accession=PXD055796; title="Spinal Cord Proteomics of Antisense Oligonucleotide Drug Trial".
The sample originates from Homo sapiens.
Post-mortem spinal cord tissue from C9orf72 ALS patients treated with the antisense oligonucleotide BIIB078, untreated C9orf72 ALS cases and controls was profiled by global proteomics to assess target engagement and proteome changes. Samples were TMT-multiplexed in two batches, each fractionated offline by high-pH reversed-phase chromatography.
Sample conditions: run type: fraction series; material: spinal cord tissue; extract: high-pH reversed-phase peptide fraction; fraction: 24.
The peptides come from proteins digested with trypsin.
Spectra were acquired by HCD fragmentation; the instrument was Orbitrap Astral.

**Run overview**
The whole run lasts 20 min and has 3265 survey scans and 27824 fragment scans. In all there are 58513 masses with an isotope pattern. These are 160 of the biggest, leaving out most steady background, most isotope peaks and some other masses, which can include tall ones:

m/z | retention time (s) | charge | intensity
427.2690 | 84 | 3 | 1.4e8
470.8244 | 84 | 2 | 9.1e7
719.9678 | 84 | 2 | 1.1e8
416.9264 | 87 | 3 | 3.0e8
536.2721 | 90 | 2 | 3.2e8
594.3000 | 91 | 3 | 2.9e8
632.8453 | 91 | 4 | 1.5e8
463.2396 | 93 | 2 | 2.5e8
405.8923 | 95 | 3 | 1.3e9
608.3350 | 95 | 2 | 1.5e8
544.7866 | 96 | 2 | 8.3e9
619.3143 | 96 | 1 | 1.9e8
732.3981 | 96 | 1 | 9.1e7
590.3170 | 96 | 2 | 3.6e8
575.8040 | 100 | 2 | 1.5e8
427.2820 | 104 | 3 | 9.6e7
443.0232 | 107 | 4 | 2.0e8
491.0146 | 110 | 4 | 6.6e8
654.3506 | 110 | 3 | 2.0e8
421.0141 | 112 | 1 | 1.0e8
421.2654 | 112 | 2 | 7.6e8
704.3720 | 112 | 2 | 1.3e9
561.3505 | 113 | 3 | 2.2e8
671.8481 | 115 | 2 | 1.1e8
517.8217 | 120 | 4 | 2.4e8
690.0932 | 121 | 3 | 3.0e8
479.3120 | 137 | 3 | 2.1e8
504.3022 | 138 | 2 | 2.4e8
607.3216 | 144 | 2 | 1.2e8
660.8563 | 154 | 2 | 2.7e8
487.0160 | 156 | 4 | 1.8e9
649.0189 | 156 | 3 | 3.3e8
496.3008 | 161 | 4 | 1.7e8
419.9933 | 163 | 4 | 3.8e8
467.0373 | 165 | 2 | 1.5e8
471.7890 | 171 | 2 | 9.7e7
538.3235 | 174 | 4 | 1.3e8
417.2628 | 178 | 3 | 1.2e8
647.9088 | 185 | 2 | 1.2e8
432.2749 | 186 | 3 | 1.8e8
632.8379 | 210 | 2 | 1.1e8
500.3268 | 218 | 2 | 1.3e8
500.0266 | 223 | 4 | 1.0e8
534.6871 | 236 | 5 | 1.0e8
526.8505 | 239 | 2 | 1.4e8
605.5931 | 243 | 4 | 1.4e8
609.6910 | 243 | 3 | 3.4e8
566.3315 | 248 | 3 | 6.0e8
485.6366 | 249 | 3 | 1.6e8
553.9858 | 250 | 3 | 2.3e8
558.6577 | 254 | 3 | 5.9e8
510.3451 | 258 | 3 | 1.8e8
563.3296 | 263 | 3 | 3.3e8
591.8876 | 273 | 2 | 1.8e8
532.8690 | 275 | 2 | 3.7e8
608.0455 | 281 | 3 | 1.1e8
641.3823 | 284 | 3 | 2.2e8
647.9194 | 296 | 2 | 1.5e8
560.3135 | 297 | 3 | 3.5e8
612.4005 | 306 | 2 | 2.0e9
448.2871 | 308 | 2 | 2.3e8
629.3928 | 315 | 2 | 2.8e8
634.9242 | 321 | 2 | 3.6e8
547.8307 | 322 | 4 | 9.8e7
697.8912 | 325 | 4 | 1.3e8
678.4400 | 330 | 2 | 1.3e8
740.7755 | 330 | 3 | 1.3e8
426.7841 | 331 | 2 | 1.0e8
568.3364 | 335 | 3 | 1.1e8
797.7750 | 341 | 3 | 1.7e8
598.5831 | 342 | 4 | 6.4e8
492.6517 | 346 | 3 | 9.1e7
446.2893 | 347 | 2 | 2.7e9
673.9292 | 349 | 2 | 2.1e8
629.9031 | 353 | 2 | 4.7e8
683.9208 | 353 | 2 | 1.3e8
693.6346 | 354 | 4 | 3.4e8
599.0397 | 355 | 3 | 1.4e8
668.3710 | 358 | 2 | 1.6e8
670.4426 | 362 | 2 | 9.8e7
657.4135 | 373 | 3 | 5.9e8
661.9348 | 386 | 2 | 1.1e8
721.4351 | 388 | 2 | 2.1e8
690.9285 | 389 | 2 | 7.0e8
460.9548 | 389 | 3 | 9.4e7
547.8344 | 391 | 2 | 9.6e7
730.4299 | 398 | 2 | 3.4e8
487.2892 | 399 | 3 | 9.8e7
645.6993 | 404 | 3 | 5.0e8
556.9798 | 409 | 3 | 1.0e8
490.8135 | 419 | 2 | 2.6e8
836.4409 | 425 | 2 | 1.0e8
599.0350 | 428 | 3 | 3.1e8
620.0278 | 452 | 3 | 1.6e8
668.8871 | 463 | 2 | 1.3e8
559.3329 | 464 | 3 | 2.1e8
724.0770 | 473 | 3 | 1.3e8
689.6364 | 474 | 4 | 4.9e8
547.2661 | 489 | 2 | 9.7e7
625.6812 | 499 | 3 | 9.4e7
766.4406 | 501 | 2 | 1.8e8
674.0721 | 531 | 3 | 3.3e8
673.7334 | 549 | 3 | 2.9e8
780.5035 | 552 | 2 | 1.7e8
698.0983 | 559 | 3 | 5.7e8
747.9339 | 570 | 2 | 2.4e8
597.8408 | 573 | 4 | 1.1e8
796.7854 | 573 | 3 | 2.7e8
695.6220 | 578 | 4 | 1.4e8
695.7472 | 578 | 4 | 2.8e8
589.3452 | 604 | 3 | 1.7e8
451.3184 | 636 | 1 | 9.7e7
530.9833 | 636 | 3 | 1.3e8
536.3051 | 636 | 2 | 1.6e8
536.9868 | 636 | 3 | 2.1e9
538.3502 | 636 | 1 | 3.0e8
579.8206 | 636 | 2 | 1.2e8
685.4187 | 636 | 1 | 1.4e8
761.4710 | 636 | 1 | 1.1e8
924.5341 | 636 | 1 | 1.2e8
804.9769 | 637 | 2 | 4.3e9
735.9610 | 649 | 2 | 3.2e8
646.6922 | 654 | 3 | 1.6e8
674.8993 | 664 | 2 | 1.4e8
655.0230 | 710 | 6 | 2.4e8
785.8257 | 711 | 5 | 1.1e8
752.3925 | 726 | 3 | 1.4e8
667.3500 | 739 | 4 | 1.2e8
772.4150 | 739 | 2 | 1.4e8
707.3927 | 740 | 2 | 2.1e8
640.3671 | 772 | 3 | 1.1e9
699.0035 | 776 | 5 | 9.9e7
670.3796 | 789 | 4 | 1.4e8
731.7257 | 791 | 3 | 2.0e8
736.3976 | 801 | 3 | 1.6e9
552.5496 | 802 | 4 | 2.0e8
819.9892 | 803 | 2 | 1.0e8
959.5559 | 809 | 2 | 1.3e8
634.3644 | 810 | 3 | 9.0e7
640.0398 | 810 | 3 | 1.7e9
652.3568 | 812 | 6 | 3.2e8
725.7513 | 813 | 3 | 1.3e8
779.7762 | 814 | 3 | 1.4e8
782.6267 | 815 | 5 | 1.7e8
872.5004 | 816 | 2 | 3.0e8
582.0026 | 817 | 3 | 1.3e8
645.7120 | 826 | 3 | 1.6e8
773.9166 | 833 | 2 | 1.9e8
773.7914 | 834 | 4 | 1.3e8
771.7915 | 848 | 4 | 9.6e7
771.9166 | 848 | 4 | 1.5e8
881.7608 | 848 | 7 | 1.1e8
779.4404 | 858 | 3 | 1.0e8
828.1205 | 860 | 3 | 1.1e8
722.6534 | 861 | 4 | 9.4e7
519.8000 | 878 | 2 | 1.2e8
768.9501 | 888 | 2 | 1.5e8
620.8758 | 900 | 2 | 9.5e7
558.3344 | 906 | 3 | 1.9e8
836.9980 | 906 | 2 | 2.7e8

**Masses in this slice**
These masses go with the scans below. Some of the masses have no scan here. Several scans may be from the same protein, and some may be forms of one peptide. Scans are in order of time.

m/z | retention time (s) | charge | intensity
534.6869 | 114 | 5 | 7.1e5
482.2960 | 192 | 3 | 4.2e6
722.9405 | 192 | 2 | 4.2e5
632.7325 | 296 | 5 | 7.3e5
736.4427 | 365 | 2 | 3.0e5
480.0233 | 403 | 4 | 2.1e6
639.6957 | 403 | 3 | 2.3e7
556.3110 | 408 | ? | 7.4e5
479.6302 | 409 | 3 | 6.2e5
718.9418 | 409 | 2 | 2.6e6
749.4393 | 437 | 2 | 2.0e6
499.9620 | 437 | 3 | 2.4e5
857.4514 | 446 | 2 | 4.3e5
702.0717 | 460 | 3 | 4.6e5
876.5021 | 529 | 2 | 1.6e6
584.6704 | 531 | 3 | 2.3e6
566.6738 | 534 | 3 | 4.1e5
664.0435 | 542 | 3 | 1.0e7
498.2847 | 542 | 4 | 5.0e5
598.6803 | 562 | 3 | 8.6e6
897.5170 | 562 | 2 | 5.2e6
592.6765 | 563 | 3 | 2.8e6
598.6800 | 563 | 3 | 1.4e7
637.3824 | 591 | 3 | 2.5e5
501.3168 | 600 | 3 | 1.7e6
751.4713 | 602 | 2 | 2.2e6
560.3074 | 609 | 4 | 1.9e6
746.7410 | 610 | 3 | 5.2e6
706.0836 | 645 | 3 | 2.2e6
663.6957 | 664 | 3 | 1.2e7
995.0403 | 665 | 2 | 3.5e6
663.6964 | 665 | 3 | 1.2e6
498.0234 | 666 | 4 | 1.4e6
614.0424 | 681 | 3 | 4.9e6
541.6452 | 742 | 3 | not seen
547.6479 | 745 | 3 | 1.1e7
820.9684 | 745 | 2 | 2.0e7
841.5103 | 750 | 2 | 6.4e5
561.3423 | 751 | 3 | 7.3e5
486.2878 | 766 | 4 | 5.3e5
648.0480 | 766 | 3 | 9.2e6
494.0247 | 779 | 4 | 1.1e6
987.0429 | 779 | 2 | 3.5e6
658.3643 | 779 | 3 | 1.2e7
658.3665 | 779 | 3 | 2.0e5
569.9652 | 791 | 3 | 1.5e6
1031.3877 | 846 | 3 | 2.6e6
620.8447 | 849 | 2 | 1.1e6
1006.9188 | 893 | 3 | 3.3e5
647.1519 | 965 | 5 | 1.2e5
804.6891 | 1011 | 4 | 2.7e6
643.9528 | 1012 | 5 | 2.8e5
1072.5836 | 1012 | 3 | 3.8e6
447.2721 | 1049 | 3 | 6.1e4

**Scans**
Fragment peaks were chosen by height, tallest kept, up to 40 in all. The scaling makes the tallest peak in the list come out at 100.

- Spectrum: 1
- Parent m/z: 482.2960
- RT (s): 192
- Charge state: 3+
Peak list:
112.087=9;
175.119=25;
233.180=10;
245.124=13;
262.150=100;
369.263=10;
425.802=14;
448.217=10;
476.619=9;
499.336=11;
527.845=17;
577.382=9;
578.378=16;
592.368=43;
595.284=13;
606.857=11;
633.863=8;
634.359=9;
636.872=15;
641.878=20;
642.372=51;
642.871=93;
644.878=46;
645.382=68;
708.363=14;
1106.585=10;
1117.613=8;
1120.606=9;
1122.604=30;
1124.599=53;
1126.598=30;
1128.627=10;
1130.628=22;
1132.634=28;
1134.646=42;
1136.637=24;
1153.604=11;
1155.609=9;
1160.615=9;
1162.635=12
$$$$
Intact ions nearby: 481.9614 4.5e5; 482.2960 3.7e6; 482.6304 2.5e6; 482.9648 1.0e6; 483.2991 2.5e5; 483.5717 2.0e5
Proposed sequence: (tmtpro)-K(tmtpro)LFGESR
Estimated probability: 99%
Also possible: none in contention
Protein: Laminin subunit alpha-2 (LAMA2, P24043)
Ion assignments: 175.119 y1; 262.150 y2; 448.217 y4; 595.284 y5; 708.363 y6; 369.263 b1^2+; 425.802 b2^2+; 499.336 b3^2+; 527.845 b4^2+; 592.368 b5^2+; 245.124 y2-NH3; 476.619 precursor-NH3^3+; 112.087 Imm-R-NH3

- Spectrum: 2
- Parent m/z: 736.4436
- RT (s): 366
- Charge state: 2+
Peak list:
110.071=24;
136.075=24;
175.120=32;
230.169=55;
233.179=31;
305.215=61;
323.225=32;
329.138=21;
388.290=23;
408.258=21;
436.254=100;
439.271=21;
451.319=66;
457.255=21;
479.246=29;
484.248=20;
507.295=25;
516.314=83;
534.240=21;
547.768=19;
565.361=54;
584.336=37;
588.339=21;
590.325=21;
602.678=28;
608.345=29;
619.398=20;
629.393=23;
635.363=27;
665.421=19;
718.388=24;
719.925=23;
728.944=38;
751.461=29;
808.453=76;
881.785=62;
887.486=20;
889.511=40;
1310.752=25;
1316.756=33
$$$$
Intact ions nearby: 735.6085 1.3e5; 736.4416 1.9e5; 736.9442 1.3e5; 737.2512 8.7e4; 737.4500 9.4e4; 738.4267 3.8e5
Proposed sequence: (tmtpro)-MATLSVGGK(tmtpro)
Estimated probability: 99%
Also possible: none in contention
Protein: Large ribosomal subunit protein uL3m (MRPL3, P09001)
Ion assignments: 451.319 y1; 565.361 y3; 751.461 y5; 436.254 b1; 507.295 b2; 808.453 b5; 590.325 b3-H2O; 889.511 b6-H2O; 408.258 a1; 305.215 tag ion

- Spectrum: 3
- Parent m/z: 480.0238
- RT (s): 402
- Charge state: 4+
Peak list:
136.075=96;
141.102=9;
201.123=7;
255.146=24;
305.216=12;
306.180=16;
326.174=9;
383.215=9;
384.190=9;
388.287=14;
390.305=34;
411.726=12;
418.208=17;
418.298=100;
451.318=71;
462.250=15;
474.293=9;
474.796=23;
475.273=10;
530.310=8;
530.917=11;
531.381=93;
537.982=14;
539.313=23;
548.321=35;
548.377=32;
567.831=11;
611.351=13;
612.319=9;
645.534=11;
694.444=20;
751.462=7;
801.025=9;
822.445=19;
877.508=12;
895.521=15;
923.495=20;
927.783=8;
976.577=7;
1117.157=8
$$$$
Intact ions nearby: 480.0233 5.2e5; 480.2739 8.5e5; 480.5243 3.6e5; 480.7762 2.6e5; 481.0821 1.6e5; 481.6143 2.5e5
Proposed sequence: (tmtpro)-IIYGGSVTGAT(-h2o)C(cam)K(tmtpro)
Estimated probability: 85%
Also possible: something unlisted, 15%
Protein: Triosephosphate isomerase (TPI1, P60174)
Ion assignments: 451.318 y1; 611.351 y2; 306.180 y2^2+; 383.215 y4^2+; 822.445 y5; 411.726 y5^2+; 923.495 y6; 462.250 y6^2+; 612.319 y10^2+; 418.298 b1; 531.381 b2; 694.444 b3; 751.462 b4; 895.521 b6; 877.508 b6-H2O; 976.577 b7-H2O; 390.305 a1; 201.123 VT internal; 136.075 Imm-Y; 305.216 tag ion

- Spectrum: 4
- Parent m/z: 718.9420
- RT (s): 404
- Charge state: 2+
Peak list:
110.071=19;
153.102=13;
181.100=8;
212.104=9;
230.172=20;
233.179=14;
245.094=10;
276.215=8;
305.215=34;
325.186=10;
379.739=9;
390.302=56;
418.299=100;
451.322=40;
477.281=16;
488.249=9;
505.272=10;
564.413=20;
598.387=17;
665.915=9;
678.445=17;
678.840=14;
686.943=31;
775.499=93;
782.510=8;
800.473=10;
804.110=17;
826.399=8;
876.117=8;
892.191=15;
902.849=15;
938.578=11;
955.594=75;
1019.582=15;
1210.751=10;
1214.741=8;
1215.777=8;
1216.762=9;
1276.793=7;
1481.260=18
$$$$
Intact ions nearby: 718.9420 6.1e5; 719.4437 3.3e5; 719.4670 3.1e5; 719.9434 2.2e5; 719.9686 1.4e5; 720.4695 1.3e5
Proposed sequence: (tmtpro)-LPM(ox)PNLK(tmtpro)
Estimated probability: 99%
Also possible: none in contention
Protein: Methanethiol oxidase (SELENBP1, Q13228)
Ion assignments: 451.322 y1; 564.413 y2; 678.445 y3; 775.499 y4; 1019.582 y6; 418.299 b1; 379.739 y4-NH3^2+; 955.594 y6-CH4SO; 598.387 b3-CH4SO; 390.302 a1; 686.943 precursor-CH4SO^2+; 212.104 PN internal; 245.094 PM(ox) internal; 325.186 PNL internal; 305.215 tag ion

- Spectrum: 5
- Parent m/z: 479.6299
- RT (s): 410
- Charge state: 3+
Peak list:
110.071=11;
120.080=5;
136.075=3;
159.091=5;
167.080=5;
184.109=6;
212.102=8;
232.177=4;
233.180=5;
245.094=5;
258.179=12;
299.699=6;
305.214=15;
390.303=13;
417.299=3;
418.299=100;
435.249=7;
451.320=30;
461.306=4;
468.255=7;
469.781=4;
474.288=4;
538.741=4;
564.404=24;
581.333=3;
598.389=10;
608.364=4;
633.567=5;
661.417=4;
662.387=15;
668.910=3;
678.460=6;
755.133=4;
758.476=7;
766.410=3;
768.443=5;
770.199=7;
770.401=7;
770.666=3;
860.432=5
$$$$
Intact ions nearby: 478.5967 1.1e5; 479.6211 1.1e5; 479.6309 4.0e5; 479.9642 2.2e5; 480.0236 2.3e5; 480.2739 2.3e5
The same neutral mass as scan 4, at another charge and at about the same time. The peaks in common include that scan's b1, y1 and y2.
Proposed sequence: (tmtpro)-LPM(ox)PNLK(tmtpro)
Estimated probability: 99%
Also possible: none in contention
Protein: Methanethiol oxidase (SELENBP1, Q13228)
Ion assignments: 451.320 y1; 564.404 y2; 418.299 b1; 662.387 b3; 661.417 y3-NH3; 758.476 y4-NH3; 598.389 b3-CH4SO; 390.303 a1; 184.109 PN-CO internal; 212.102 PN internal; 245.094 PM(ox) internal; 305.214 tag ion

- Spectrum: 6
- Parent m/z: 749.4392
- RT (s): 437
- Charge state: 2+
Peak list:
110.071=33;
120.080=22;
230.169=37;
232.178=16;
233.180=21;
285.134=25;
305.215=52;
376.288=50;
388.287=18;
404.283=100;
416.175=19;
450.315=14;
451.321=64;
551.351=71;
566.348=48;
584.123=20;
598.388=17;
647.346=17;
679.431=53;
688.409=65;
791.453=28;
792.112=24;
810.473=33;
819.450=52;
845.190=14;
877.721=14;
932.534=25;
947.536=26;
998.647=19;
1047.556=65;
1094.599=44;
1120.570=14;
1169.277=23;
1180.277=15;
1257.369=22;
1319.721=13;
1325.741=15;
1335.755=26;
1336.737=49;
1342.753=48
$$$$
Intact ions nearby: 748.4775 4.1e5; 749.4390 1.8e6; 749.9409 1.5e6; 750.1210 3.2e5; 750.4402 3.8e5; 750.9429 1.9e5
Proposed sequence: (tmtpro)-VFHMLDK(tmtpro)
Estimated probability: 99%
Also possible: none in contention
Protein: Parvalbumin alpha (PVALB, P20472)
Ion assignments: 451.321 y1; 566.348 y2; 679.431 y3; 810.473 y4; 947.536 y5; 1094.599 y6; 404.283 b1; 551.351 b2; 688.409 b3; 819.450 b4; 932.534 b5; 1047.556 b6; 376.288 a1; 791.453 a4; 285.134 FH internal; 416.175 FHM internal; 110.071 Imm-H; 120.080 Imm-F; 305.215 tag ion

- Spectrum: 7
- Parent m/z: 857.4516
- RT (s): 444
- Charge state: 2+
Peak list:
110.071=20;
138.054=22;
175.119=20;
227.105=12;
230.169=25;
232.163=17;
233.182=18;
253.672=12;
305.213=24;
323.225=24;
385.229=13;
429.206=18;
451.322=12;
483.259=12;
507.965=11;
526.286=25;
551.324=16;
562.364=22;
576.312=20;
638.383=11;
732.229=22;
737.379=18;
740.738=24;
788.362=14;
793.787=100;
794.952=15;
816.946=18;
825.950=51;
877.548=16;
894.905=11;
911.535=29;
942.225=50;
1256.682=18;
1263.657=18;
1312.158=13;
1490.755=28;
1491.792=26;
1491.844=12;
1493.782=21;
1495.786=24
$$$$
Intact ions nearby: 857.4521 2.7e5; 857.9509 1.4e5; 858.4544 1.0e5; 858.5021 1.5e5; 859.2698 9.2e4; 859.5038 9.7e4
Proposed sequence: (tmtpro)-M(ox)GMYPGVLVPSSR
Estimated probability: 30%
Also possible: (tmtpro)-MGM(ox)YPGVLVPSSR, 25%; something unlisted, 45%
Localization is not certain.
Protein: Arylsulfatase A (ARSA, P15289), if the peptide is right
Ion assignments under the best match: 175.119 y1; 911.535 y9; 429.206 y4-NH3; 576.312 b3-CH4SO; 305.213 tag ion

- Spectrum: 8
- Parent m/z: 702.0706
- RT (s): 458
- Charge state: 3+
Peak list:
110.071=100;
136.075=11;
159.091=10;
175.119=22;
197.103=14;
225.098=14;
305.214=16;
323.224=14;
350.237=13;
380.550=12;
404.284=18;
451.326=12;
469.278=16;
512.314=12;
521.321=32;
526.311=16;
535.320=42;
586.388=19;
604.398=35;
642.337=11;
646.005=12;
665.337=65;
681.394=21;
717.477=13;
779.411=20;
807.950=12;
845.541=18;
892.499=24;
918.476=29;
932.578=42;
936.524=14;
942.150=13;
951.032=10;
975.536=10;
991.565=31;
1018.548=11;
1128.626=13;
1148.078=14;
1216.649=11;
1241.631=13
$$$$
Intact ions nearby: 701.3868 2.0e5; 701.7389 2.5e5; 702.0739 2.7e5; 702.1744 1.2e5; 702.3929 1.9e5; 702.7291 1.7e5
Proposed sequence: (tmtpro)-VLSIQSHVIRGYVGN(deam)R at M+1
Estimated probability: 90%
Also possible: none in contention
Protein: Pyridoxal kinase (PDXK, O00764)
Ion assignments: 175.119 y1; 404.284 b1; 604.398 b3; 717.477 b4; 845.541 b5; 932.578 b6; 535.320 b7^2+; 918.476 y8-NH3; 1241.631 y11-NH3; 586.388 b3-H2O; 526.311 b7-H2O^2+; 197.103 SH-CO internal; 225.098 SH internal; 110.071 Imm-H; 136.075 Imm-Y; 305.214 tag ion

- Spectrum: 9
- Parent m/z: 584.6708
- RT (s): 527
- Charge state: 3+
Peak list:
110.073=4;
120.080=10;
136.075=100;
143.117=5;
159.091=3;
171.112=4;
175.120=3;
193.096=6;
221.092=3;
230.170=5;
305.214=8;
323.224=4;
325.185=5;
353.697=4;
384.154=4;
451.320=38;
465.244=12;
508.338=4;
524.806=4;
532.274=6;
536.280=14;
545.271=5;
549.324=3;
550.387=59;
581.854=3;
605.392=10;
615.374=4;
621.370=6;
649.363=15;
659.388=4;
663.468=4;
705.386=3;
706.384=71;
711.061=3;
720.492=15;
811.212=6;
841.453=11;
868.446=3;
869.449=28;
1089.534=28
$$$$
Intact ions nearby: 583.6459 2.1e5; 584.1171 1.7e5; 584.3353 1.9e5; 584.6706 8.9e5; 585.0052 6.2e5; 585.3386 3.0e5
Proposed sequence: (tmtpro)-C(cam)ALGYYGIVK(tmtpro)
Estimated probability: 99%
Also possible: none in contention
Protein: Laminin subunit alpha-2 (LAMA2, P24043)
Ion assignments: 451.320 y1; 550.387 y2; 663.468 y3; 720.492 y4; 465.244 b1; 536.280 b2; 649.363 b3; 706.384 b4; 869.449 b5; 1089.534 b7; 621.370 a3; 841.453 a5; 143.117 LG-CO internal; 171.112 LG internal; 193.096 GY-CO internal; 221.092 GY internal; 384.154 GYY internal; 136.075 Imm-Y; 305.214 tag ion

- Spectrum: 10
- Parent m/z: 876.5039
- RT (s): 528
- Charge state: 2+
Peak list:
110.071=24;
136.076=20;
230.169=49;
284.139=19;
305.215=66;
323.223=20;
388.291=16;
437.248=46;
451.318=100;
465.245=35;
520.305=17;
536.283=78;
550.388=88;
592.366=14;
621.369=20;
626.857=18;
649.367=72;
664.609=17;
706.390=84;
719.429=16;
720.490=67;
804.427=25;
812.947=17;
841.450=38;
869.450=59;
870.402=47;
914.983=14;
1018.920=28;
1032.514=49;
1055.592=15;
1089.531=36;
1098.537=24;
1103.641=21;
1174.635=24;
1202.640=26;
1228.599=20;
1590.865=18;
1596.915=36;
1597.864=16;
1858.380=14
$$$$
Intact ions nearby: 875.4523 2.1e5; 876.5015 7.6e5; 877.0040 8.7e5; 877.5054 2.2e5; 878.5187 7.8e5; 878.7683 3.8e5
The same neutral mass as scan 9, in a different charge state and at about the same time. Recurring here: scan 9's b2, b3, b4, b5, b7, y1, y2 and y4.
Proposed sequence: (tmtpro)-C(cam)ALGYYGIVK(tmtpro)
Estimated probability: 99%
Also possible: none in contention
Protein: Laminin subunit alpha-2 (LAMA2, P24043)
Ion assignments: 451.318 y1; 550.388 y2; 720.490 y4; 1103.641 y7; 465.245 b1; 536.283 b2; 649.367 b3; 706.390 b4; 869.450 b5; 1032.514 b6; 1089.531 b7; 437.248 a1; 621.369 a3; 841.450 a5; 136.076 Imm-Y; 305.215 tag ion

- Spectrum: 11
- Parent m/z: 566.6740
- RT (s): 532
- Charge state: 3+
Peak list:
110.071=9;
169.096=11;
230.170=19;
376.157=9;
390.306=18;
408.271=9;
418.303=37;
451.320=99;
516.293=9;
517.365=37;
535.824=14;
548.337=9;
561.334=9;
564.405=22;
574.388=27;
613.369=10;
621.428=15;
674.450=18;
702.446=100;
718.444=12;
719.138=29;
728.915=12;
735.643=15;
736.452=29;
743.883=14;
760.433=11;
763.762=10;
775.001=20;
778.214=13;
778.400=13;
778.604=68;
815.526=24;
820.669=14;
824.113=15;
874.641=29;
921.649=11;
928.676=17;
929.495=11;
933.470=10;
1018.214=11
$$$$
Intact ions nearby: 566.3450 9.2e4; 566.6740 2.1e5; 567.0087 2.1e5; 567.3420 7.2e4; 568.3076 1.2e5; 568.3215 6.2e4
Proposed sequence: (tmtpro)-IVGQLM(ox)DGLK(tmtpro)
Estimated probability: 99%
Also possible: none in contention
Protein: Autotaxin (ENPP2, Q13822)
Ion assignments: 451.320 y1; 564.405 y2; 621.428 y3; 736.452 y4; 418.303 b1; 517.365 b2; 574.388 b3; 702.446 b4; 815.526 b5; 718.444 y4-H2O; 390.306 a1; 674.450 a4

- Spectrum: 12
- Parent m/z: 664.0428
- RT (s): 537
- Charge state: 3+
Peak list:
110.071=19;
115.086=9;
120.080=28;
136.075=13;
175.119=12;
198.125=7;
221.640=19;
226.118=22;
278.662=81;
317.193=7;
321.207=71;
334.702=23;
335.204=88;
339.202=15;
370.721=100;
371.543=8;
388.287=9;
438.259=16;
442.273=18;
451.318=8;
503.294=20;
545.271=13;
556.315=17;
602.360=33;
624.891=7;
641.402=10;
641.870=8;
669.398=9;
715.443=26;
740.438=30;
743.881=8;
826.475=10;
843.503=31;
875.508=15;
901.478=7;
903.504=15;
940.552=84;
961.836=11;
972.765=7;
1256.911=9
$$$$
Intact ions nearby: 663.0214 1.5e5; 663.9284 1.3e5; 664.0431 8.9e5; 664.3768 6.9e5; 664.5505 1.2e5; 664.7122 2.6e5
Proposed sequence: (tmtpro)-HNIAYFPQIVSVAAR
Estimated probability: 99%
Also possible: none in contention
Protein: Isochorismatase domain-containing protein 2 (ISOC2, Q96AB3)
Ion assignments: 175.119 y1; 317.193 y3; 503.294 y5; 602.360 y6; 715.443 y7; 843.503 y8; 940.552 y9; 442.273 b1; 221.640 b1^2+; 556.315 b2; 278.662 b2^2+; 669.398 b3; 335.204 b3^2+; 740.438 b4; 370.721 b4^2+; 903.504 b5; 826.475 y8-NH3; 641.402 a3; 875.508 a5; 198.125 PQ-CO internal; 226.118 PQ internal; 339.202 PQI internal; 110.071 Imm-H; 120.080 Imm-F; 136.075 Imm-Y

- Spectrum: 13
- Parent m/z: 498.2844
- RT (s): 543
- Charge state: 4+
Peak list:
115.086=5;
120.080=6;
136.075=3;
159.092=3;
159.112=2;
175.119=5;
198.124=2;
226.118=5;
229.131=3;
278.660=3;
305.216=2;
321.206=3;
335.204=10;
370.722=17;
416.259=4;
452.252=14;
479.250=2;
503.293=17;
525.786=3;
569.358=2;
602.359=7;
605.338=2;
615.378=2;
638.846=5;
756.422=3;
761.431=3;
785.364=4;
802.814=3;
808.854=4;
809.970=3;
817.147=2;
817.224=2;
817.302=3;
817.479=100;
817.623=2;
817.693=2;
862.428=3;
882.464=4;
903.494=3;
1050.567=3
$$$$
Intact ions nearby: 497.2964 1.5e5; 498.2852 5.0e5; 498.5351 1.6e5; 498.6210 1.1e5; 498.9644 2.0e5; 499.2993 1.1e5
The same neutral mass as scan 12, at another charge and at about the same time. The peaks in common include that scan's b2^2+, b3^2+, b4^2+, b5, y1, y5 and y6.
Proposed sequence: (tmtpro)-HNIAYFPQIVSVAAR
Estimated probability: 99%
Also possible: none in contention
Protein: Isochorismatase domain-containing protein 2 (ISOC2, Q96AB3)
Ion assignments: 175.119 y1; 416.259 y4; 503.293 y5; 602.359 y6; 278.660 b2^2+; 335.204 b3^2+; 370.722 b4^2+; 903.494 b5; 452.252 b5^2+; 1050.567 b6; 525.786 b6^2+; 229.131 y2-NH3; 120.080 Imm-F; 136.075 Imm-Y; 305.216 tag ion

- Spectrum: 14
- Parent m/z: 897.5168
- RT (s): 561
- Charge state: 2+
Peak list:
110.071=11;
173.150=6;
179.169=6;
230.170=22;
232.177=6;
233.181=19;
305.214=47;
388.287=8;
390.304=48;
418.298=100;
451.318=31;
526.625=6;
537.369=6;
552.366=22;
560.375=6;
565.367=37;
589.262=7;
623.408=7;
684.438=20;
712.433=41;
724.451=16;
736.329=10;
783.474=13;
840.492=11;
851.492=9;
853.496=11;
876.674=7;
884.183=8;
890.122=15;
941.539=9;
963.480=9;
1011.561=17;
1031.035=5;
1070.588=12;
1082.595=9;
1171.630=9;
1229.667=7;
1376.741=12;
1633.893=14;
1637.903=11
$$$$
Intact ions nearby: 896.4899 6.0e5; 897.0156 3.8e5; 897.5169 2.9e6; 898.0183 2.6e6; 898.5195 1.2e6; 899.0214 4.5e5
Proposed sequence: (tmtpro)-IFFAGTETATK(tmtpro)
Estimated probability: 99%
Also possible: none in contention
Protein: Amine oxidase [flavin-containing] A (MAOA, P21397)
Ion assignments: 451.318 y1; 552.366 y2; 623.408 y3; 724.451 y4; 853.496 y5; 1011.561 y7; 1082.595 y8; 1229.667 y9; 1376.741 y10; 418.298 b1; 565.367 b2; 712.433 b3; 783.474 b4; 840.492 b5; 941.539 b6; 1070.588 b7; 1171.630 b8; 390.304 a1; 537.369 a2; 684.438 a3; 305.214 tag ion

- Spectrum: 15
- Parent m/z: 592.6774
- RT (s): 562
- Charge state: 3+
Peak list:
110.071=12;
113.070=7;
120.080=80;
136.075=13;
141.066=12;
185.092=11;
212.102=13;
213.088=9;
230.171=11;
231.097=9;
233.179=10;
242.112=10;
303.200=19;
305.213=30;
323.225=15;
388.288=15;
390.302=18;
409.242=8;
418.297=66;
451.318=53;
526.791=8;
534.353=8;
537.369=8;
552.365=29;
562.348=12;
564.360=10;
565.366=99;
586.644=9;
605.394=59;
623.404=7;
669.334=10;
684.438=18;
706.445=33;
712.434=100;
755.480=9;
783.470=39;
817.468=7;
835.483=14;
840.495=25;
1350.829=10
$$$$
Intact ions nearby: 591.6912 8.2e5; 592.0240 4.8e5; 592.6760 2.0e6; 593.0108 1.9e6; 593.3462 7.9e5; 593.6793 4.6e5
Proposed sequence: none found

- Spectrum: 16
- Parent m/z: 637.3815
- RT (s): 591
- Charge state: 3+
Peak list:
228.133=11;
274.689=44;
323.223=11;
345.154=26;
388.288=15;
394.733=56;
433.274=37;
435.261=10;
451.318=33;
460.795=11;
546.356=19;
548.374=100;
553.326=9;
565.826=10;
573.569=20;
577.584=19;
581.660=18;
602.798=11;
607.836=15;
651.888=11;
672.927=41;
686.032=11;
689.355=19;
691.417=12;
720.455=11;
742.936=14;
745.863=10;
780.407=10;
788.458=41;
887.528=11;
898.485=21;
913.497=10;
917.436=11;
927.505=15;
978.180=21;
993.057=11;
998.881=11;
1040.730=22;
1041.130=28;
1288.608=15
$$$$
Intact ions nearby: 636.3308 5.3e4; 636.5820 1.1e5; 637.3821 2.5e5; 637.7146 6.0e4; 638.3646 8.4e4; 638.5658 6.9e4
Proposed sequence: (tmtpro)-QLNQVNFTLPK(tmtpro)
Estimated probability: 99%
Also possible: none in contention
Protein: Rab11 family-interacting protein 1 (RAB11FIP1, Q6WKZ4)
Ion assignments: 451.318 y1; 548.374 y2; 274.689 y2^2+; 433.274 b1; 546.356 b2; 788.458 b4; 887.528 b5; 553.326 y7-NH3^2+

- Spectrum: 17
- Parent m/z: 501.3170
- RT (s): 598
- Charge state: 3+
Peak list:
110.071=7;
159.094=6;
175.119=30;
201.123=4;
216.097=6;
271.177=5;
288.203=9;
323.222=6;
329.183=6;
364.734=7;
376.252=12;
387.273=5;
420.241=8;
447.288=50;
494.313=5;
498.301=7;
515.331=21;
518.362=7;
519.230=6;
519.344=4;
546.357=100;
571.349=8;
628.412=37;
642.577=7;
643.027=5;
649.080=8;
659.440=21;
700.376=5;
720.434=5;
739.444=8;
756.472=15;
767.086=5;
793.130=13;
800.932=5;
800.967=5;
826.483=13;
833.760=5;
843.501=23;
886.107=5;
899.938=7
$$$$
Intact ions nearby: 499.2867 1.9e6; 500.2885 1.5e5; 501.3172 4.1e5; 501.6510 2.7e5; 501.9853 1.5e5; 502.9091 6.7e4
Proposed sequence: (tmtpro)-AAVISQLQVLR
Estimated probability: 99%
Also possible: none in contention
Protein: Long-chain fatty acid transport protein 6 (SLC27A6, Q9Y2P4)
Ion assignments: 175.119 y1; 288.203 y2; 387.273 y3; 515.331 y4; 628.412 y5; 756.472 y6; 843.501 y7; 376.252 b1; 447.288 b2; 546.357 b3; 659.440 b4; 271.177 y2-NH3; 498.301 y4-NH3; 739.444 y6-NH3; 826.483 y7-NH3; 518.362 a3; 201.123 IS internal; 216.097 SQ internal; 329.183 ISQ internal

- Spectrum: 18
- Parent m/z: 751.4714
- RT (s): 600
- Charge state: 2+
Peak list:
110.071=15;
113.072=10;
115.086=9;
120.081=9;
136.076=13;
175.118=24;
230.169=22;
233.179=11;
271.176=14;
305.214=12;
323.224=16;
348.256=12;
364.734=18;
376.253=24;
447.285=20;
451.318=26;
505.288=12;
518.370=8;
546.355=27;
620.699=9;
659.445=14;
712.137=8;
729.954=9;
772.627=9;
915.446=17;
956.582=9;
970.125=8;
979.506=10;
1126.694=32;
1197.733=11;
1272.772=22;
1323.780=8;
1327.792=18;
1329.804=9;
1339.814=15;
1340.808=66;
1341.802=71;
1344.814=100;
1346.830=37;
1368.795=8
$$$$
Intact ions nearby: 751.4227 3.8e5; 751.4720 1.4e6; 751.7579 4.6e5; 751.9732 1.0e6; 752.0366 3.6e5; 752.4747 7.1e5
Same neutral mass as scan 17, in a different charge state and at about the same time. The peaks in common include scan 17's b1, b2, b3, b4 and y1.
Proposed sequence: (tmtpro)-AAVISQLQVLR
Estimated probability: 99%
Also possible: none in contention
Protein: Long-chain fatty acid transport protein 6 (SLC27A6, Q9Y2P4)
Ion assignments: 175.118 y1; 956.582 y8; 1126.694 y10; 376.253 b1; 447.285 b2; 546.355 b3; 659.445 b4; 271.176 y2-NH3; 1197.733 b9-NH3; 348.256 a1; 518.370 a3; 305.214 tag ion

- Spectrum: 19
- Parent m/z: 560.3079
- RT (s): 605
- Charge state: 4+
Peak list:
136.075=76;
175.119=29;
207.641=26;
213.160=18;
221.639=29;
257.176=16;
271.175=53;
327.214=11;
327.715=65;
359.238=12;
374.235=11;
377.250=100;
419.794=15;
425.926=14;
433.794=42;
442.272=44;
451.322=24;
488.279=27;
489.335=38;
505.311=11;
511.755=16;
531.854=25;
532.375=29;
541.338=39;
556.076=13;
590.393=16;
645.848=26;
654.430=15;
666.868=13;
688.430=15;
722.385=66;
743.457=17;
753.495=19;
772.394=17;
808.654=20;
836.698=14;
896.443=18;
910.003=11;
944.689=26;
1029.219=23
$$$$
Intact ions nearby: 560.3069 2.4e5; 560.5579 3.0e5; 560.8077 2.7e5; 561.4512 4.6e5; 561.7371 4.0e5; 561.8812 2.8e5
Proposed sequence: (tmtpro)-HVLVILTDM(ox)SSYAEALR
Estimated probability: 99%
Also possible: none in contention
Protein: V-type proton ATPase subunit B, brain isoform (ATP6V1B2, P21281) (or a close relative)
Ion assignments: 175.119 y1; 359.238 y3; 488.279 y4; 722.385 y6; 896.443 y8; 442.272 b1; 221.639 b1^2+; 541.338 b2; 271.175 b2^2+; 654.430 b3; 327.715 b3^2+; 753.495 b4; 377.250 b4^2+; 433.794 b5^2+; 531.854 b7-H2O^2+; 213.160 VL internal; 136.075 Imm-Y

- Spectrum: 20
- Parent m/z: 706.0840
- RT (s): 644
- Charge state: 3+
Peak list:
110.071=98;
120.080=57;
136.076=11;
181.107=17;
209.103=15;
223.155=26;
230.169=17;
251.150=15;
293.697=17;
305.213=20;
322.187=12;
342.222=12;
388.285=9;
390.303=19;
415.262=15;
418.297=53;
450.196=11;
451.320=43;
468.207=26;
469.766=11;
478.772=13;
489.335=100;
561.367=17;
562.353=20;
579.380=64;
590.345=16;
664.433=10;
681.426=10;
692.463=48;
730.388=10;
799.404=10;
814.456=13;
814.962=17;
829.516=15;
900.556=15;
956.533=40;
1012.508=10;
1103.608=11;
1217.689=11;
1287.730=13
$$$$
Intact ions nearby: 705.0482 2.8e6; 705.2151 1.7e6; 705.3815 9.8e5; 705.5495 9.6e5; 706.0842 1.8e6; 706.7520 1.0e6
Proposed sequence: (tmtpro)-IAPPASDFLAHIQK(tmtpro)
Estimated probability: 99%
Also possible: none in contention
Protein: Integrin alpha-X (ITGAX, P20702)
Ion assignments: 451.320 y1; 579.380 y2; 692.463 y3; 829.516 y4; 415.262 y4^2+; 900.556 y5; 814.456 y12^2+; 418.297 b1; 489.335 b2; 956.533 b7; 1103.608 b8; 1287.730 b10; 561.367 y2-H2O; 562.353 y2-NH3; 390.303 a1; 181.107 AH-CO internal; 209.103 AH internal; 223.155 HI-CO internal; 251.150 HI internal; 322.187 LAH internal; 468.207 PPASD internal; 110.071 Imm-H; 120.080 Imm-F; 305.213 tag ion; 814.962 y12^2+ M+1

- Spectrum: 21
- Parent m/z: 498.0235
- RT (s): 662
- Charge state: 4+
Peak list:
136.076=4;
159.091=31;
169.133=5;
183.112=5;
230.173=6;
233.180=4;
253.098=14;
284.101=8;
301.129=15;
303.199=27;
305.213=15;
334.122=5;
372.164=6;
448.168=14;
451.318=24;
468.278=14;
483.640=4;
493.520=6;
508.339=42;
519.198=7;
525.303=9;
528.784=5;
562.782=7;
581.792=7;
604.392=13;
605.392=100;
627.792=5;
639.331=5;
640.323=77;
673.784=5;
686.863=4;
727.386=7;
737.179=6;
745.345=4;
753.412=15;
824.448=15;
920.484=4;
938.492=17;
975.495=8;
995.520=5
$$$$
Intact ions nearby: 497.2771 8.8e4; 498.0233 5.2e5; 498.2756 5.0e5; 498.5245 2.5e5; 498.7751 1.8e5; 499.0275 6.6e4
Proposed sequence: (tmtpro)-YGDLANWM(ox)IPGK(tmtpro)
Estimated probability: 99%
Also possible: none in contention
Protein: Succinyl-CoA:3-ketoacid coenzyme A transferase 1, mitochondrial (OXCT1, P55809) (or a close relative)
Ion assignments: 451.318 y1; 508.339 y2; 605.392 y3; 303.199 y3^2+; 468.278 b1; 525.303 b2; 640.323 b3; 753.412 b4; 824.448 b5; 938.492 b6; 920.484 b6-H2O; 493.520 precursor-H2O^4+; 301.129 NW internal; 334.122 WM(ox) internal; 372.164 ANW internal; 448.168 NWM(ox) internal; 519.198 ANWM(ox) internal; 136.076 Imm-Y; 159.091 Imm-W; 305.213 tag ion

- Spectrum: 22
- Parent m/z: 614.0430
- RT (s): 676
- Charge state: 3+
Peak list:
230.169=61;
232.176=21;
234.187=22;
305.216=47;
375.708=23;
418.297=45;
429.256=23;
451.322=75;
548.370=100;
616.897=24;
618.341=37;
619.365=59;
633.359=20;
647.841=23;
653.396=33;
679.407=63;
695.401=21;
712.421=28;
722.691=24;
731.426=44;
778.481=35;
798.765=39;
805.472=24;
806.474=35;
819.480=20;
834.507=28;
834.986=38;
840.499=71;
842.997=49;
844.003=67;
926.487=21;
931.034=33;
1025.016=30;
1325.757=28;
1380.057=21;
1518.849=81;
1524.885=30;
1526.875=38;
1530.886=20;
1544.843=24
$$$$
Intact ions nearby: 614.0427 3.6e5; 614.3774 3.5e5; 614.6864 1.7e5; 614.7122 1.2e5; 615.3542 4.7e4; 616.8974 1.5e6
Proposed sequence: unidentified

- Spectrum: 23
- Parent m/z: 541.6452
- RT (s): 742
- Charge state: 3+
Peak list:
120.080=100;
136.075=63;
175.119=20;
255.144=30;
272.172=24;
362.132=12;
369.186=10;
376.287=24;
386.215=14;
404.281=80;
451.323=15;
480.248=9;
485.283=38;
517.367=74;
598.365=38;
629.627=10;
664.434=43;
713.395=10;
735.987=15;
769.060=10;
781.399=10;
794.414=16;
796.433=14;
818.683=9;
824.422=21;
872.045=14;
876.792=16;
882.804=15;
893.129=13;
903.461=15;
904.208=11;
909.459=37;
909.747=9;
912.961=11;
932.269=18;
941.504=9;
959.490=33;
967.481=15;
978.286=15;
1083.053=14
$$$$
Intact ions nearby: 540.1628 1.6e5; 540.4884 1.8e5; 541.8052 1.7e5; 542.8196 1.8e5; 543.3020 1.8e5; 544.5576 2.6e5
Proposed sequence: (tmtpro)-VLFYT(-h2o)DLVNPR
Estimated probability: 85%
Also possible: something unlisted, 15%
Protein: Nidogen-2 (NID2, Q14112)
Ion assignments: 175.119 y1; 272.172 y2; 386.215 y3; 485.283 y4; 598.365 y5; 713.395 y6; 796.433 y7; 959.490 y8; 480.248 y8^2+; 404.281 b1; 517.367 b2; 664.434 b3; 255.144 y2-NH3; 369.186 y3-NH3; 376.287 a1; 362.132 YT(-h2o)D internal; 120.080 Imm-F; 136.075 Imm-Y

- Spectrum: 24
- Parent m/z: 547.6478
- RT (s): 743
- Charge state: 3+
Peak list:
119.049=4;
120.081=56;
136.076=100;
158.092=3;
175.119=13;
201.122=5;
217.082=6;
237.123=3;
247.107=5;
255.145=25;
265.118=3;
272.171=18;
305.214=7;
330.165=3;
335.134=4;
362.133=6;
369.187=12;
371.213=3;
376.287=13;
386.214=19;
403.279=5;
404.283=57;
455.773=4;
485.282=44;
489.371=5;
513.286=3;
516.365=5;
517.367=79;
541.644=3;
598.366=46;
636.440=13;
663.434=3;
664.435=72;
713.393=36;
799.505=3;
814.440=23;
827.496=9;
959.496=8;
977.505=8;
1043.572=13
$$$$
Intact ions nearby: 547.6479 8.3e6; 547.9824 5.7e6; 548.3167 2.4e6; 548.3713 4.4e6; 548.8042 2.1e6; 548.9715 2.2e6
Against scan 23, this peptide measures about 18.01 Da heavier. Shared peaks include scan 23's b2, b3, y1, y2, y3, y4, y5 and y6. Shifted by that mass: scan 23's y7 to 814.440, y8 to 977.505.
Proposed sequence: (tmtpro)-VLFYTDLVNPR
Estimated probability: 99%
Also possible: none in contention
Protein: Nidogen-2 (NID2, Q14112)
Ion assignments: 175.119 y1; 272.171 y2; 386.214 y3; 485.282 y4; 598.366 y5; 713.393 y6; 814.440 y7; 977.505 y8; 404.283 b1; 517.367 b2; 664.435 b3; 827.496 b4; 1043.572 b6; 158.092 y1-NH3; 255.145 y2-NH3; 369.187 y3-NH3; 959.496 y8-H2O; 376.287 a1; 489.371 a2; 636.440 a3; 799.505 a4; 541.644 precursor-H2O^3+; 217.082 TD internal; 237.123 YT-CO internal; 247.107 YT-H2O internal; 265.118 YT internal; 330.165 TDL internal; 120.081 Imm-F; 136.076 Imm-Y; 305.214 tag ion

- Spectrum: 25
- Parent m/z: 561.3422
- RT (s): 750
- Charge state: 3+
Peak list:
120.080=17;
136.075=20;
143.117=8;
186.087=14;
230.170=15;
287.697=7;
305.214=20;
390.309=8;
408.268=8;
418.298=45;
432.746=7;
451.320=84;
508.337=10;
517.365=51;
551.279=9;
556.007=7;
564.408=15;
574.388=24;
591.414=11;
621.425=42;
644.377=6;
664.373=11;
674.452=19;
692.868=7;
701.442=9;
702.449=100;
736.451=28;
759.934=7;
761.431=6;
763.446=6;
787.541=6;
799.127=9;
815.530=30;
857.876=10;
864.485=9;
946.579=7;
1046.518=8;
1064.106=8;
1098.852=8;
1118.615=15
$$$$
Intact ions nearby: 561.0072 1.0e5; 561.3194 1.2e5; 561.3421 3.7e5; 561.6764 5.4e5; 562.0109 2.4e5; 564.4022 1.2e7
Compared with scan 11, this peptide measures about 16.00 Da lighter. Shared peaks include scan 11's b2, b3, b4, b5, y1, y2, y3 and y4.
Proposed sequence: (tmtpro)-IVGQLMDGLK(tmtpro)
Estimated probability: 99%
Also possible: none in contention
Protein: Autotaxin (ENPP2, Q13822)
Ion assignments: 451.320 y1; 564.408 y2; 621.425 y3; 736.451 y4; 418.298 b1; 517.365 b2; 574.388 b3; 702.449 b4; 815.530 b5; 946.579 b6; 1118.615 b8; 674.452 a4; 787.541 a5; 186.087 GQ internal; 305.214 tag ion

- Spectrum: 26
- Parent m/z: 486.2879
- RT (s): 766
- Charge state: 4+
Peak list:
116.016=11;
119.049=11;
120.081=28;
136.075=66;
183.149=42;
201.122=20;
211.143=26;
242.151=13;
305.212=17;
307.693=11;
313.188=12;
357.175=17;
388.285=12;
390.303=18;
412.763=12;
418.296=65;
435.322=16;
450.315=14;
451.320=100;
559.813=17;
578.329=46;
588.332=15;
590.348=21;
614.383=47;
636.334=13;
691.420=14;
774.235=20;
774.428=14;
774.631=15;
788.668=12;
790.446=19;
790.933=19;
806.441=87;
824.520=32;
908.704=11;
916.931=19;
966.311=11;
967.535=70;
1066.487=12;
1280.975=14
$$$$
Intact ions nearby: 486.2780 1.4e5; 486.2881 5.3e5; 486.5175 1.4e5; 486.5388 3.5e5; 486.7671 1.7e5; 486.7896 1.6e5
Proposed sequence: (tmtpro)-IC(cam)LDLQAPLYK(tmtpro)
Estimated probability: 99%
Also possible: none in contention
Protein: Platelet factor 4 (PF4, P02776)
Ion assignments: 451.320 y1; 614.383 y2; 307.693 y2^2+; 824.520 y4; 412.763 y4^2+; 418.296 b1; 578.329 b2; 691.420 b3; 806.441 b4; 390.303 a1; 183.149 PL-CO internal; 211.143 PL internal; 242.151 LQ internal; 313.188 LQA internal; 357.175 DLQ internal; 136.075 Imm-Y; 305.212 tag ion

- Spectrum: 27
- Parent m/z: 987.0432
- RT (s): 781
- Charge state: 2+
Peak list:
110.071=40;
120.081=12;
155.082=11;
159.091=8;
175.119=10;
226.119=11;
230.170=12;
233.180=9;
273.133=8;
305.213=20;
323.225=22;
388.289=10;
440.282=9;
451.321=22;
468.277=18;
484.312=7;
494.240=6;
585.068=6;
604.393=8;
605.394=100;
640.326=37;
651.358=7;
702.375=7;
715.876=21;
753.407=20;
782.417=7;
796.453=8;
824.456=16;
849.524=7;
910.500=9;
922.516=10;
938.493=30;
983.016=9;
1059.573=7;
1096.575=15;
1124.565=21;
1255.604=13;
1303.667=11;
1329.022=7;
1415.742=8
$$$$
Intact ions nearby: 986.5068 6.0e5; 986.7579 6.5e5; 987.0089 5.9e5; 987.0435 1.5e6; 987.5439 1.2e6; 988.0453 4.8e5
Relative to scan 21, this peptide measures about 15.99 Da lighter. The peaks in common include scan 21's b1, b3, b4, b5, b6, y1 and y3.
Proposed sequence: (tmtpro)-YGDLANWMIPGK(tmtpro)
Estimated probability: 99%
Also possible: none in contention
Protein: Succinyl-CoA:3-ketoacid coenzyme A transferase 1, mitochondrial (OXCT1, P55809) (or a close relative)
Ion assignments: 451.321 y1; 605.394 y3; 849.524 y5; 468.277 b1; 640.326 b3; 753.407 b4; 824.456 b5; 938.493 b6; 1124.565 b7; 1255.604 b8; 440.282 a1; 796.453 a5; 910.500 a6; 1096.575 a7; 155.082 PG internal; 159.091 Imm-W; 305.213 tag ion

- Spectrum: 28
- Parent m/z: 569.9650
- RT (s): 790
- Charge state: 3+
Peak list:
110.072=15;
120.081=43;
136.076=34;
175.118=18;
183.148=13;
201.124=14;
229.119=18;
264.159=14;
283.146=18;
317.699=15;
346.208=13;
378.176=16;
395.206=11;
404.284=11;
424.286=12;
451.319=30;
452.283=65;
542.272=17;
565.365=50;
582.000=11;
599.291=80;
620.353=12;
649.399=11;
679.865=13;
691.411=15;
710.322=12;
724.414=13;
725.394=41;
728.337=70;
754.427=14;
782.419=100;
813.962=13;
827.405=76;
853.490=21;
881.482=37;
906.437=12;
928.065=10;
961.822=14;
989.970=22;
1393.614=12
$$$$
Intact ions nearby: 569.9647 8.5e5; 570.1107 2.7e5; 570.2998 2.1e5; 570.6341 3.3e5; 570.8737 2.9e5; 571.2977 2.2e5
Proposed sequence: (tmtpro)-FLC(cam)GVVEGFYGR
Estimated probability: 99%
Also possible: none in contention
Protein: Protein O-GlcNAcase (OGA, O60502)
Ion assignments: 175.118 y1; 395.206 y3; 542.272 y4; 599.291 y5; 728.337 y6; 827.405 y7; 452.283 b1; 565.365 b2; 725.394 b3; 782.419 b4; 881.482 b5; 378.176 y3-NH3; 710.322 y6-H2O; 424.286 a1; 754.427 a4; 853.490 a5; 201.124 VE-CO internal; 229.119 VE internal; 120.081 Imm-F; 136.076 Imm-Y

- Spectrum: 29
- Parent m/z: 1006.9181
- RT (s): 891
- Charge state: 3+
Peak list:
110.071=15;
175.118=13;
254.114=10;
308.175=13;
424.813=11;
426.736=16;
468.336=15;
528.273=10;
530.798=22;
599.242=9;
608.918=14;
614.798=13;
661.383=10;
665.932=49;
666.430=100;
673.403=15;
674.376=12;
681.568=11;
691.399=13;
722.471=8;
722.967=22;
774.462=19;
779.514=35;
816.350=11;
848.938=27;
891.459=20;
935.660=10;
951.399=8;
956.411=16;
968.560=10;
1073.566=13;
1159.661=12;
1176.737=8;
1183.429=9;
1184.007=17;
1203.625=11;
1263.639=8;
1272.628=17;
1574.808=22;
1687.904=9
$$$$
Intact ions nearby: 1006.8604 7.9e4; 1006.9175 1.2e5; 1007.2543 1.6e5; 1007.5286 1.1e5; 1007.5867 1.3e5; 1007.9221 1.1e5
Proposed sequence: (tmtpro)-K(tmtpro)VVPLADIITPNQFEAELLSGR
Estimated probability: 90%
Also possible: none in contention
Protein: Pyridoxal kinase (PDXK, O00764)
Ion assignments: 175.118 y1; 674.376 y6; 1263.639 y11; 1574.808 y14; 1687.904 y15; 935.660 b3; 468.336 b3^2+; 608.918 b6^2+; 666.430 b7^2+; 722.967 b8^2+; 779.514 b9^2+

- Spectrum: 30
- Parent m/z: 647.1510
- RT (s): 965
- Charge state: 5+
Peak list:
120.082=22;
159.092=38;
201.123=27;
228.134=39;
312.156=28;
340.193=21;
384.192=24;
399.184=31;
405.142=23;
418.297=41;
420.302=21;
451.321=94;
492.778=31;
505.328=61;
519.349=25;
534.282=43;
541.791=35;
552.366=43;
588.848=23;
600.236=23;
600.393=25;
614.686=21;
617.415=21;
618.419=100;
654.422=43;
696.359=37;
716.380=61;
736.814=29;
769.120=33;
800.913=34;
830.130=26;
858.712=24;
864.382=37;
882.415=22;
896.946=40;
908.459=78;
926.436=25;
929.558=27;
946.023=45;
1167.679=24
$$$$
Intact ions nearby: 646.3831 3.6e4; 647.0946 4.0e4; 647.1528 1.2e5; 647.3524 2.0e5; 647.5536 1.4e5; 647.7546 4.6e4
Proposed sequence: (tmtpro)-ISIPVDISDSDMM(ox)LNIINSSITTK(tmtpro)
Estimated probability: 45%
Also possible: (tmtpro)-ISIPVDISDSDM(ox)MLNIINSSITTK(tmtpro), 45%
Localization is not certain.
Protein: T-complex protein 1 subunit gamma (CCT3, P49368)
Ion assignments under the best match: 451.321 y1; 552.366 y2; 1167.679 y8; 418.297 b1; 505.328 b2; 929.558 b6; 312.156 PVD internal

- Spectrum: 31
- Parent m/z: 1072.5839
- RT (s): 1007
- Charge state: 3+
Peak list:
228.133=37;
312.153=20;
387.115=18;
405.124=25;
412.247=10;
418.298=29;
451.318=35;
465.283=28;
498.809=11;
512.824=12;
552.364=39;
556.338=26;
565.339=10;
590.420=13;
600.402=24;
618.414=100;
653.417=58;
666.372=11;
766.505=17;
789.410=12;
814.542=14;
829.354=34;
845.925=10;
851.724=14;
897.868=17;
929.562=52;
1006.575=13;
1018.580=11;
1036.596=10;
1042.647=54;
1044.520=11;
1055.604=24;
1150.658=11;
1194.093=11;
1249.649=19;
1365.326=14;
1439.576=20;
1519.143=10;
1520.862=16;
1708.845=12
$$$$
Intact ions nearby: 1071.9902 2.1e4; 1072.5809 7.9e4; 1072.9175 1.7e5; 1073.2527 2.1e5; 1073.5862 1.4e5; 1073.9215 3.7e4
Proposed sequence: (tmtpro)-ISIPVDISDSDMMLNIINSSITTK(tmtpro)
Estimated probability: 90%
Also possible: none in contention
Protein: T-complex protein 1 subunit gamma (CCT3, P49368)
Ion assignments: 451.318 y1; 552.364 y2; 653.417 y3; 766.505 y4; 418.298 b1; 618.414 b3; 814.542 b5; 929.562 b6; 1042.647 b7; 1708.845 b13; 1036.596 y7-H2O; 1150.658 y8-NH3; 600.402 b3-H2O; 590.420 a3; 228.133 LN internal; 312.153 PVD internal; 405.124 SDSD internal

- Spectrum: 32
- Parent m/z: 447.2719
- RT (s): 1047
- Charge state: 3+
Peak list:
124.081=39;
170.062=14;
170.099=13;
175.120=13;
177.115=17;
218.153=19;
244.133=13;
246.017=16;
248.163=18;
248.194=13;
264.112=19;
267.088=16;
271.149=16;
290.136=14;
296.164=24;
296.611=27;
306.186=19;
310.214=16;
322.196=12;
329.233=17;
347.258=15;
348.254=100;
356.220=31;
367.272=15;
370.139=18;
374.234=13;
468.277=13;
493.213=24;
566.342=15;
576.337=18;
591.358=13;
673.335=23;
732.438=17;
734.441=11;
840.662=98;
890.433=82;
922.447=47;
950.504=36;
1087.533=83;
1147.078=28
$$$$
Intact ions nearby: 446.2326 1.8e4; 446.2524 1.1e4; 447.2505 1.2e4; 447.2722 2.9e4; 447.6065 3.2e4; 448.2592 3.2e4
Proposed sequence: no peptide assigned

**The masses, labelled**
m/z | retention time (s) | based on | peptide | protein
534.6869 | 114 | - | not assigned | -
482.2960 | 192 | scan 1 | (tmtpro)-K(tmtpro)LFGESR | LAMA2
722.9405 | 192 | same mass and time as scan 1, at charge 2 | (tmtpro)-K(tmtpro)LFGESR | LAMA2
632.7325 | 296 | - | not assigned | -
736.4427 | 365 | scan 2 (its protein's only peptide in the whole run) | (tmtpro)-MATLSVGGK(tmtpro) | MRPL3 (rests on one peptide)
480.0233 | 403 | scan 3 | (tmtpro)-IIYGGSVTGAT(-h2o)C(cam)K(tmtpro) | TPI1
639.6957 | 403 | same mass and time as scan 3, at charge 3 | (tmtpro)-IIYGGSVTGAT(-h2o)C(cam)K(tmtpro) | TPI1
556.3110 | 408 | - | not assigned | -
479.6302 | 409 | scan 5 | (tmtpro)-LPM(ox)PNLK(tmtpro) | SELENBP1
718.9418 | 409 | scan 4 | (tmtpro)-LPM(ox)PNLK(tmtpro) | SELENBP1
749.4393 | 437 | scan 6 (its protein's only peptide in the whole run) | (tmtpro)-VFHMLDK(tmtpro) | PVALB (rests on one peptide)
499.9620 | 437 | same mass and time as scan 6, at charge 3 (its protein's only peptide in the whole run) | (tmtpro)-VFHMLDK(tmtpro) | PVALB (rests on one peptide)
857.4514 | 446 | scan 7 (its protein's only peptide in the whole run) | (tmtpro)-M(ox)GMYPGVLVPSSR (only a guess) | ARSA, if the peptide is right (rests on one peptide)
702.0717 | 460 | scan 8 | (tmtpro)-VLSIQSHVIRGYVGN(deam)R at M+1 | PDXK
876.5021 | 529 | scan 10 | (tmtpro)-C(cam)ALGYYGIVK(tmtpro) | LAMA2
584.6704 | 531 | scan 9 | (tmtpro)-C(cam)ALGYYGIVK(tmtpro) | LAMA2
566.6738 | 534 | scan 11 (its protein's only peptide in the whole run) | (tmtpro)-IVGQLM(ox)DGLK(tmtpro) | ENPP2 (rests on one peptide)
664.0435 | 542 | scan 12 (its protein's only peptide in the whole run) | (tmtpro)-HNIAYFPQIVSVAAR | ISOC2 (rests on one peptide)
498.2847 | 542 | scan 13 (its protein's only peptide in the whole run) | (tmtpro)-HNIAYFPQIVSVAAR | ISOC2 (rests on one peptide)
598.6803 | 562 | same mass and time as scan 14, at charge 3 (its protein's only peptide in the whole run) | (tmtpro)-IFFAGTETATK(tmtpro) | MAOA (rests on one peptide)
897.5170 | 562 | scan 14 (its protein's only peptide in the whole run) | (tmtpro)-IFFAGTETATK(tmtpro) | MAOA (rests on one peptide)
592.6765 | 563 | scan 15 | not assigned | -
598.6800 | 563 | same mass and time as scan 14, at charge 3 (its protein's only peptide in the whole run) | (tmtpro)-IFFAGTETATK(tmtpro) | MAOA (rests on one peptide)
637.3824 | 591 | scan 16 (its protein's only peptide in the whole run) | (tmtpro)-QLNQVNFTLPK(tmtpro) | RAB11FIP1 (rests on one peptide)
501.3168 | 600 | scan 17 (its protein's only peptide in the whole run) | (tmtpro)-AAVISQLQVLR | SLC27A6 (rests on one peptide)
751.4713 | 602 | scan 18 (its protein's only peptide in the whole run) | (tmtpro)-AAVISQLQVLR | SLC27A6 (rests on one peptide)
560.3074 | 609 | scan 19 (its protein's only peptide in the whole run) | (tmtpro)-HVLVILTDM(ox)SSYAEALR | ATP6V1B2 (or a close relative) (rests on one peptide)
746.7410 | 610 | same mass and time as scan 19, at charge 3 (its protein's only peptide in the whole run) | (tmtpro)-HVLVILTDM(ox)SSYAEALR | ATP6V1B2 (or a close relative) (rests on one peptide)
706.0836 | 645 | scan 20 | (tmtpro)-IAPPASDFLAHIQK(tmtpro) | ITGAX
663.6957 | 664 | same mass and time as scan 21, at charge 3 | (tmtpro)-YGDLANWM(ox)IPGK(tmtpro) | OXCT1 (or a close relative)
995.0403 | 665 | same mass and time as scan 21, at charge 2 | (tmtpro)-YGDLANWM(ox)IPGK(tmtpro) | OXCT1 (or a close relative)
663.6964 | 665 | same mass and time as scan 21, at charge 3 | (tmtpro)-YGDLANWM(ox)IPGK(tmtpro) | OXCT1 (or a close relative)
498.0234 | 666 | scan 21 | (tmtpro)-YGDLANWM(ox)IPGK(tmtpro) | OXCT1 (or a close relative)
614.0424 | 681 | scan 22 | not assigned | -
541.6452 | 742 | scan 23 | (tmtpro)-VLFYT(-h2o)DLVNPR | NID2
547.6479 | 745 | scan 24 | (tmtpro)-VLFYTDLVNPR | NID2
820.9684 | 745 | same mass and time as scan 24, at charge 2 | (tmtpro)-VLFYTDLVNPR | NID2
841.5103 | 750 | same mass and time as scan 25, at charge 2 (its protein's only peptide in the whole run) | (tmtpro)-IVGQLMDGLK(tmtpro) | ENPP2 (rests on one peptide)
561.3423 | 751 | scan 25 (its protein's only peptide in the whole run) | (tmtpro)-IVGQLMDGLK(tmtpro) | ENPP2 (rests on one peptide)
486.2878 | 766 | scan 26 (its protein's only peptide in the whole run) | (tmtpro)-IC(cam)LDLQAPLYK(tmtpro) | PF4 (rests on one peptide)
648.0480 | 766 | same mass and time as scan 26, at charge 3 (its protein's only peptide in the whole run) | (tmtpro)-IC(cam)LDLQAPLYK(tmtpro) | PF4 (rests on one peptide)
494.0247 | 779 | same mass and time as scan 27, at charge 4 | (tmtpro)-YGDLANWMIPGK(tmtpro) | OXCT1 (or a close relative)
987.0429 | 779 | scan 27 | (tmtpro)-YGDLANWMIPGK(tmtpro) | OXCT1 (or a close relative)
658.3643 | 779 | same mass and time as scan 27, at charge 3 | (tmtpro)-YGDLANWMIPGK(tmtpro) | OXCT1 (or a close relative)
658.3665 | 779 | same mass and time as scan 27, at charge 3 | (tmtpro)-YGDLANWMIPGK(tmtpro) | OXCT1 (or a close relative)
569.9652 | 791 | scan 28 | (tmtpro)-FLC(cam)GVVEGFYGR | OGA
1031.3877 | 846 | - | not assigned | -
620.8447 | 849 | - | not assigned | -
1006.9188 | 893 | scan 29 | (tmtpro)-K(tmtpro)VVPLADIITPNQFEAELLSGR | PDXK
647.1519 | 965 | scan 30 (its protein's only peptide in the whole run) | (tmtpro)-ISIPVDISDSDMM(ox)LNIINSSITTK(tmtpro) (site uncertain) | CCT3 (rests on one peptide)
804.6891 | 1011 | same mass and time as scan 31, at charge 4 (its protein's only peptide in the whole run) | (tmtpro)-ISIPVDISDSDMMLNIINSSITTK(tmtpro) | CCT3 (rests on one peptide)
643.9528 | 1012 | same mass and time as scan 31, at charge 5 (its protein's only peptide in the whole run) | (tmtpro)-ISIPVDISDSDMMLNIINSSITTK(tmtpro) | CCT3 (rests on one peptide)
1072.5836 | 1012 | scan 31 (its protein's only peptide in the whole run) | (tmtpro)-ISIPVDISDSDMMLNIINSSITTK(tmtpro) | CCT3 (rests on one peptide)
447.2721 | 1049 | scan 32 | not assigned | -

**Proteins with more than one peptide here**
- Scans 1, 9 and 10: 2 peptides of Laminin subunit alpha-2 (LAMA2, P24043). These scans cover residues 1451-1460 and 1756-1762 of its 3122 residues.
- Scans 8 and 29: 2 peptides of Pyridoxal kinase (PDXK, O00764). These scans cover residues 7-22 and 139-160 of its 312 residues.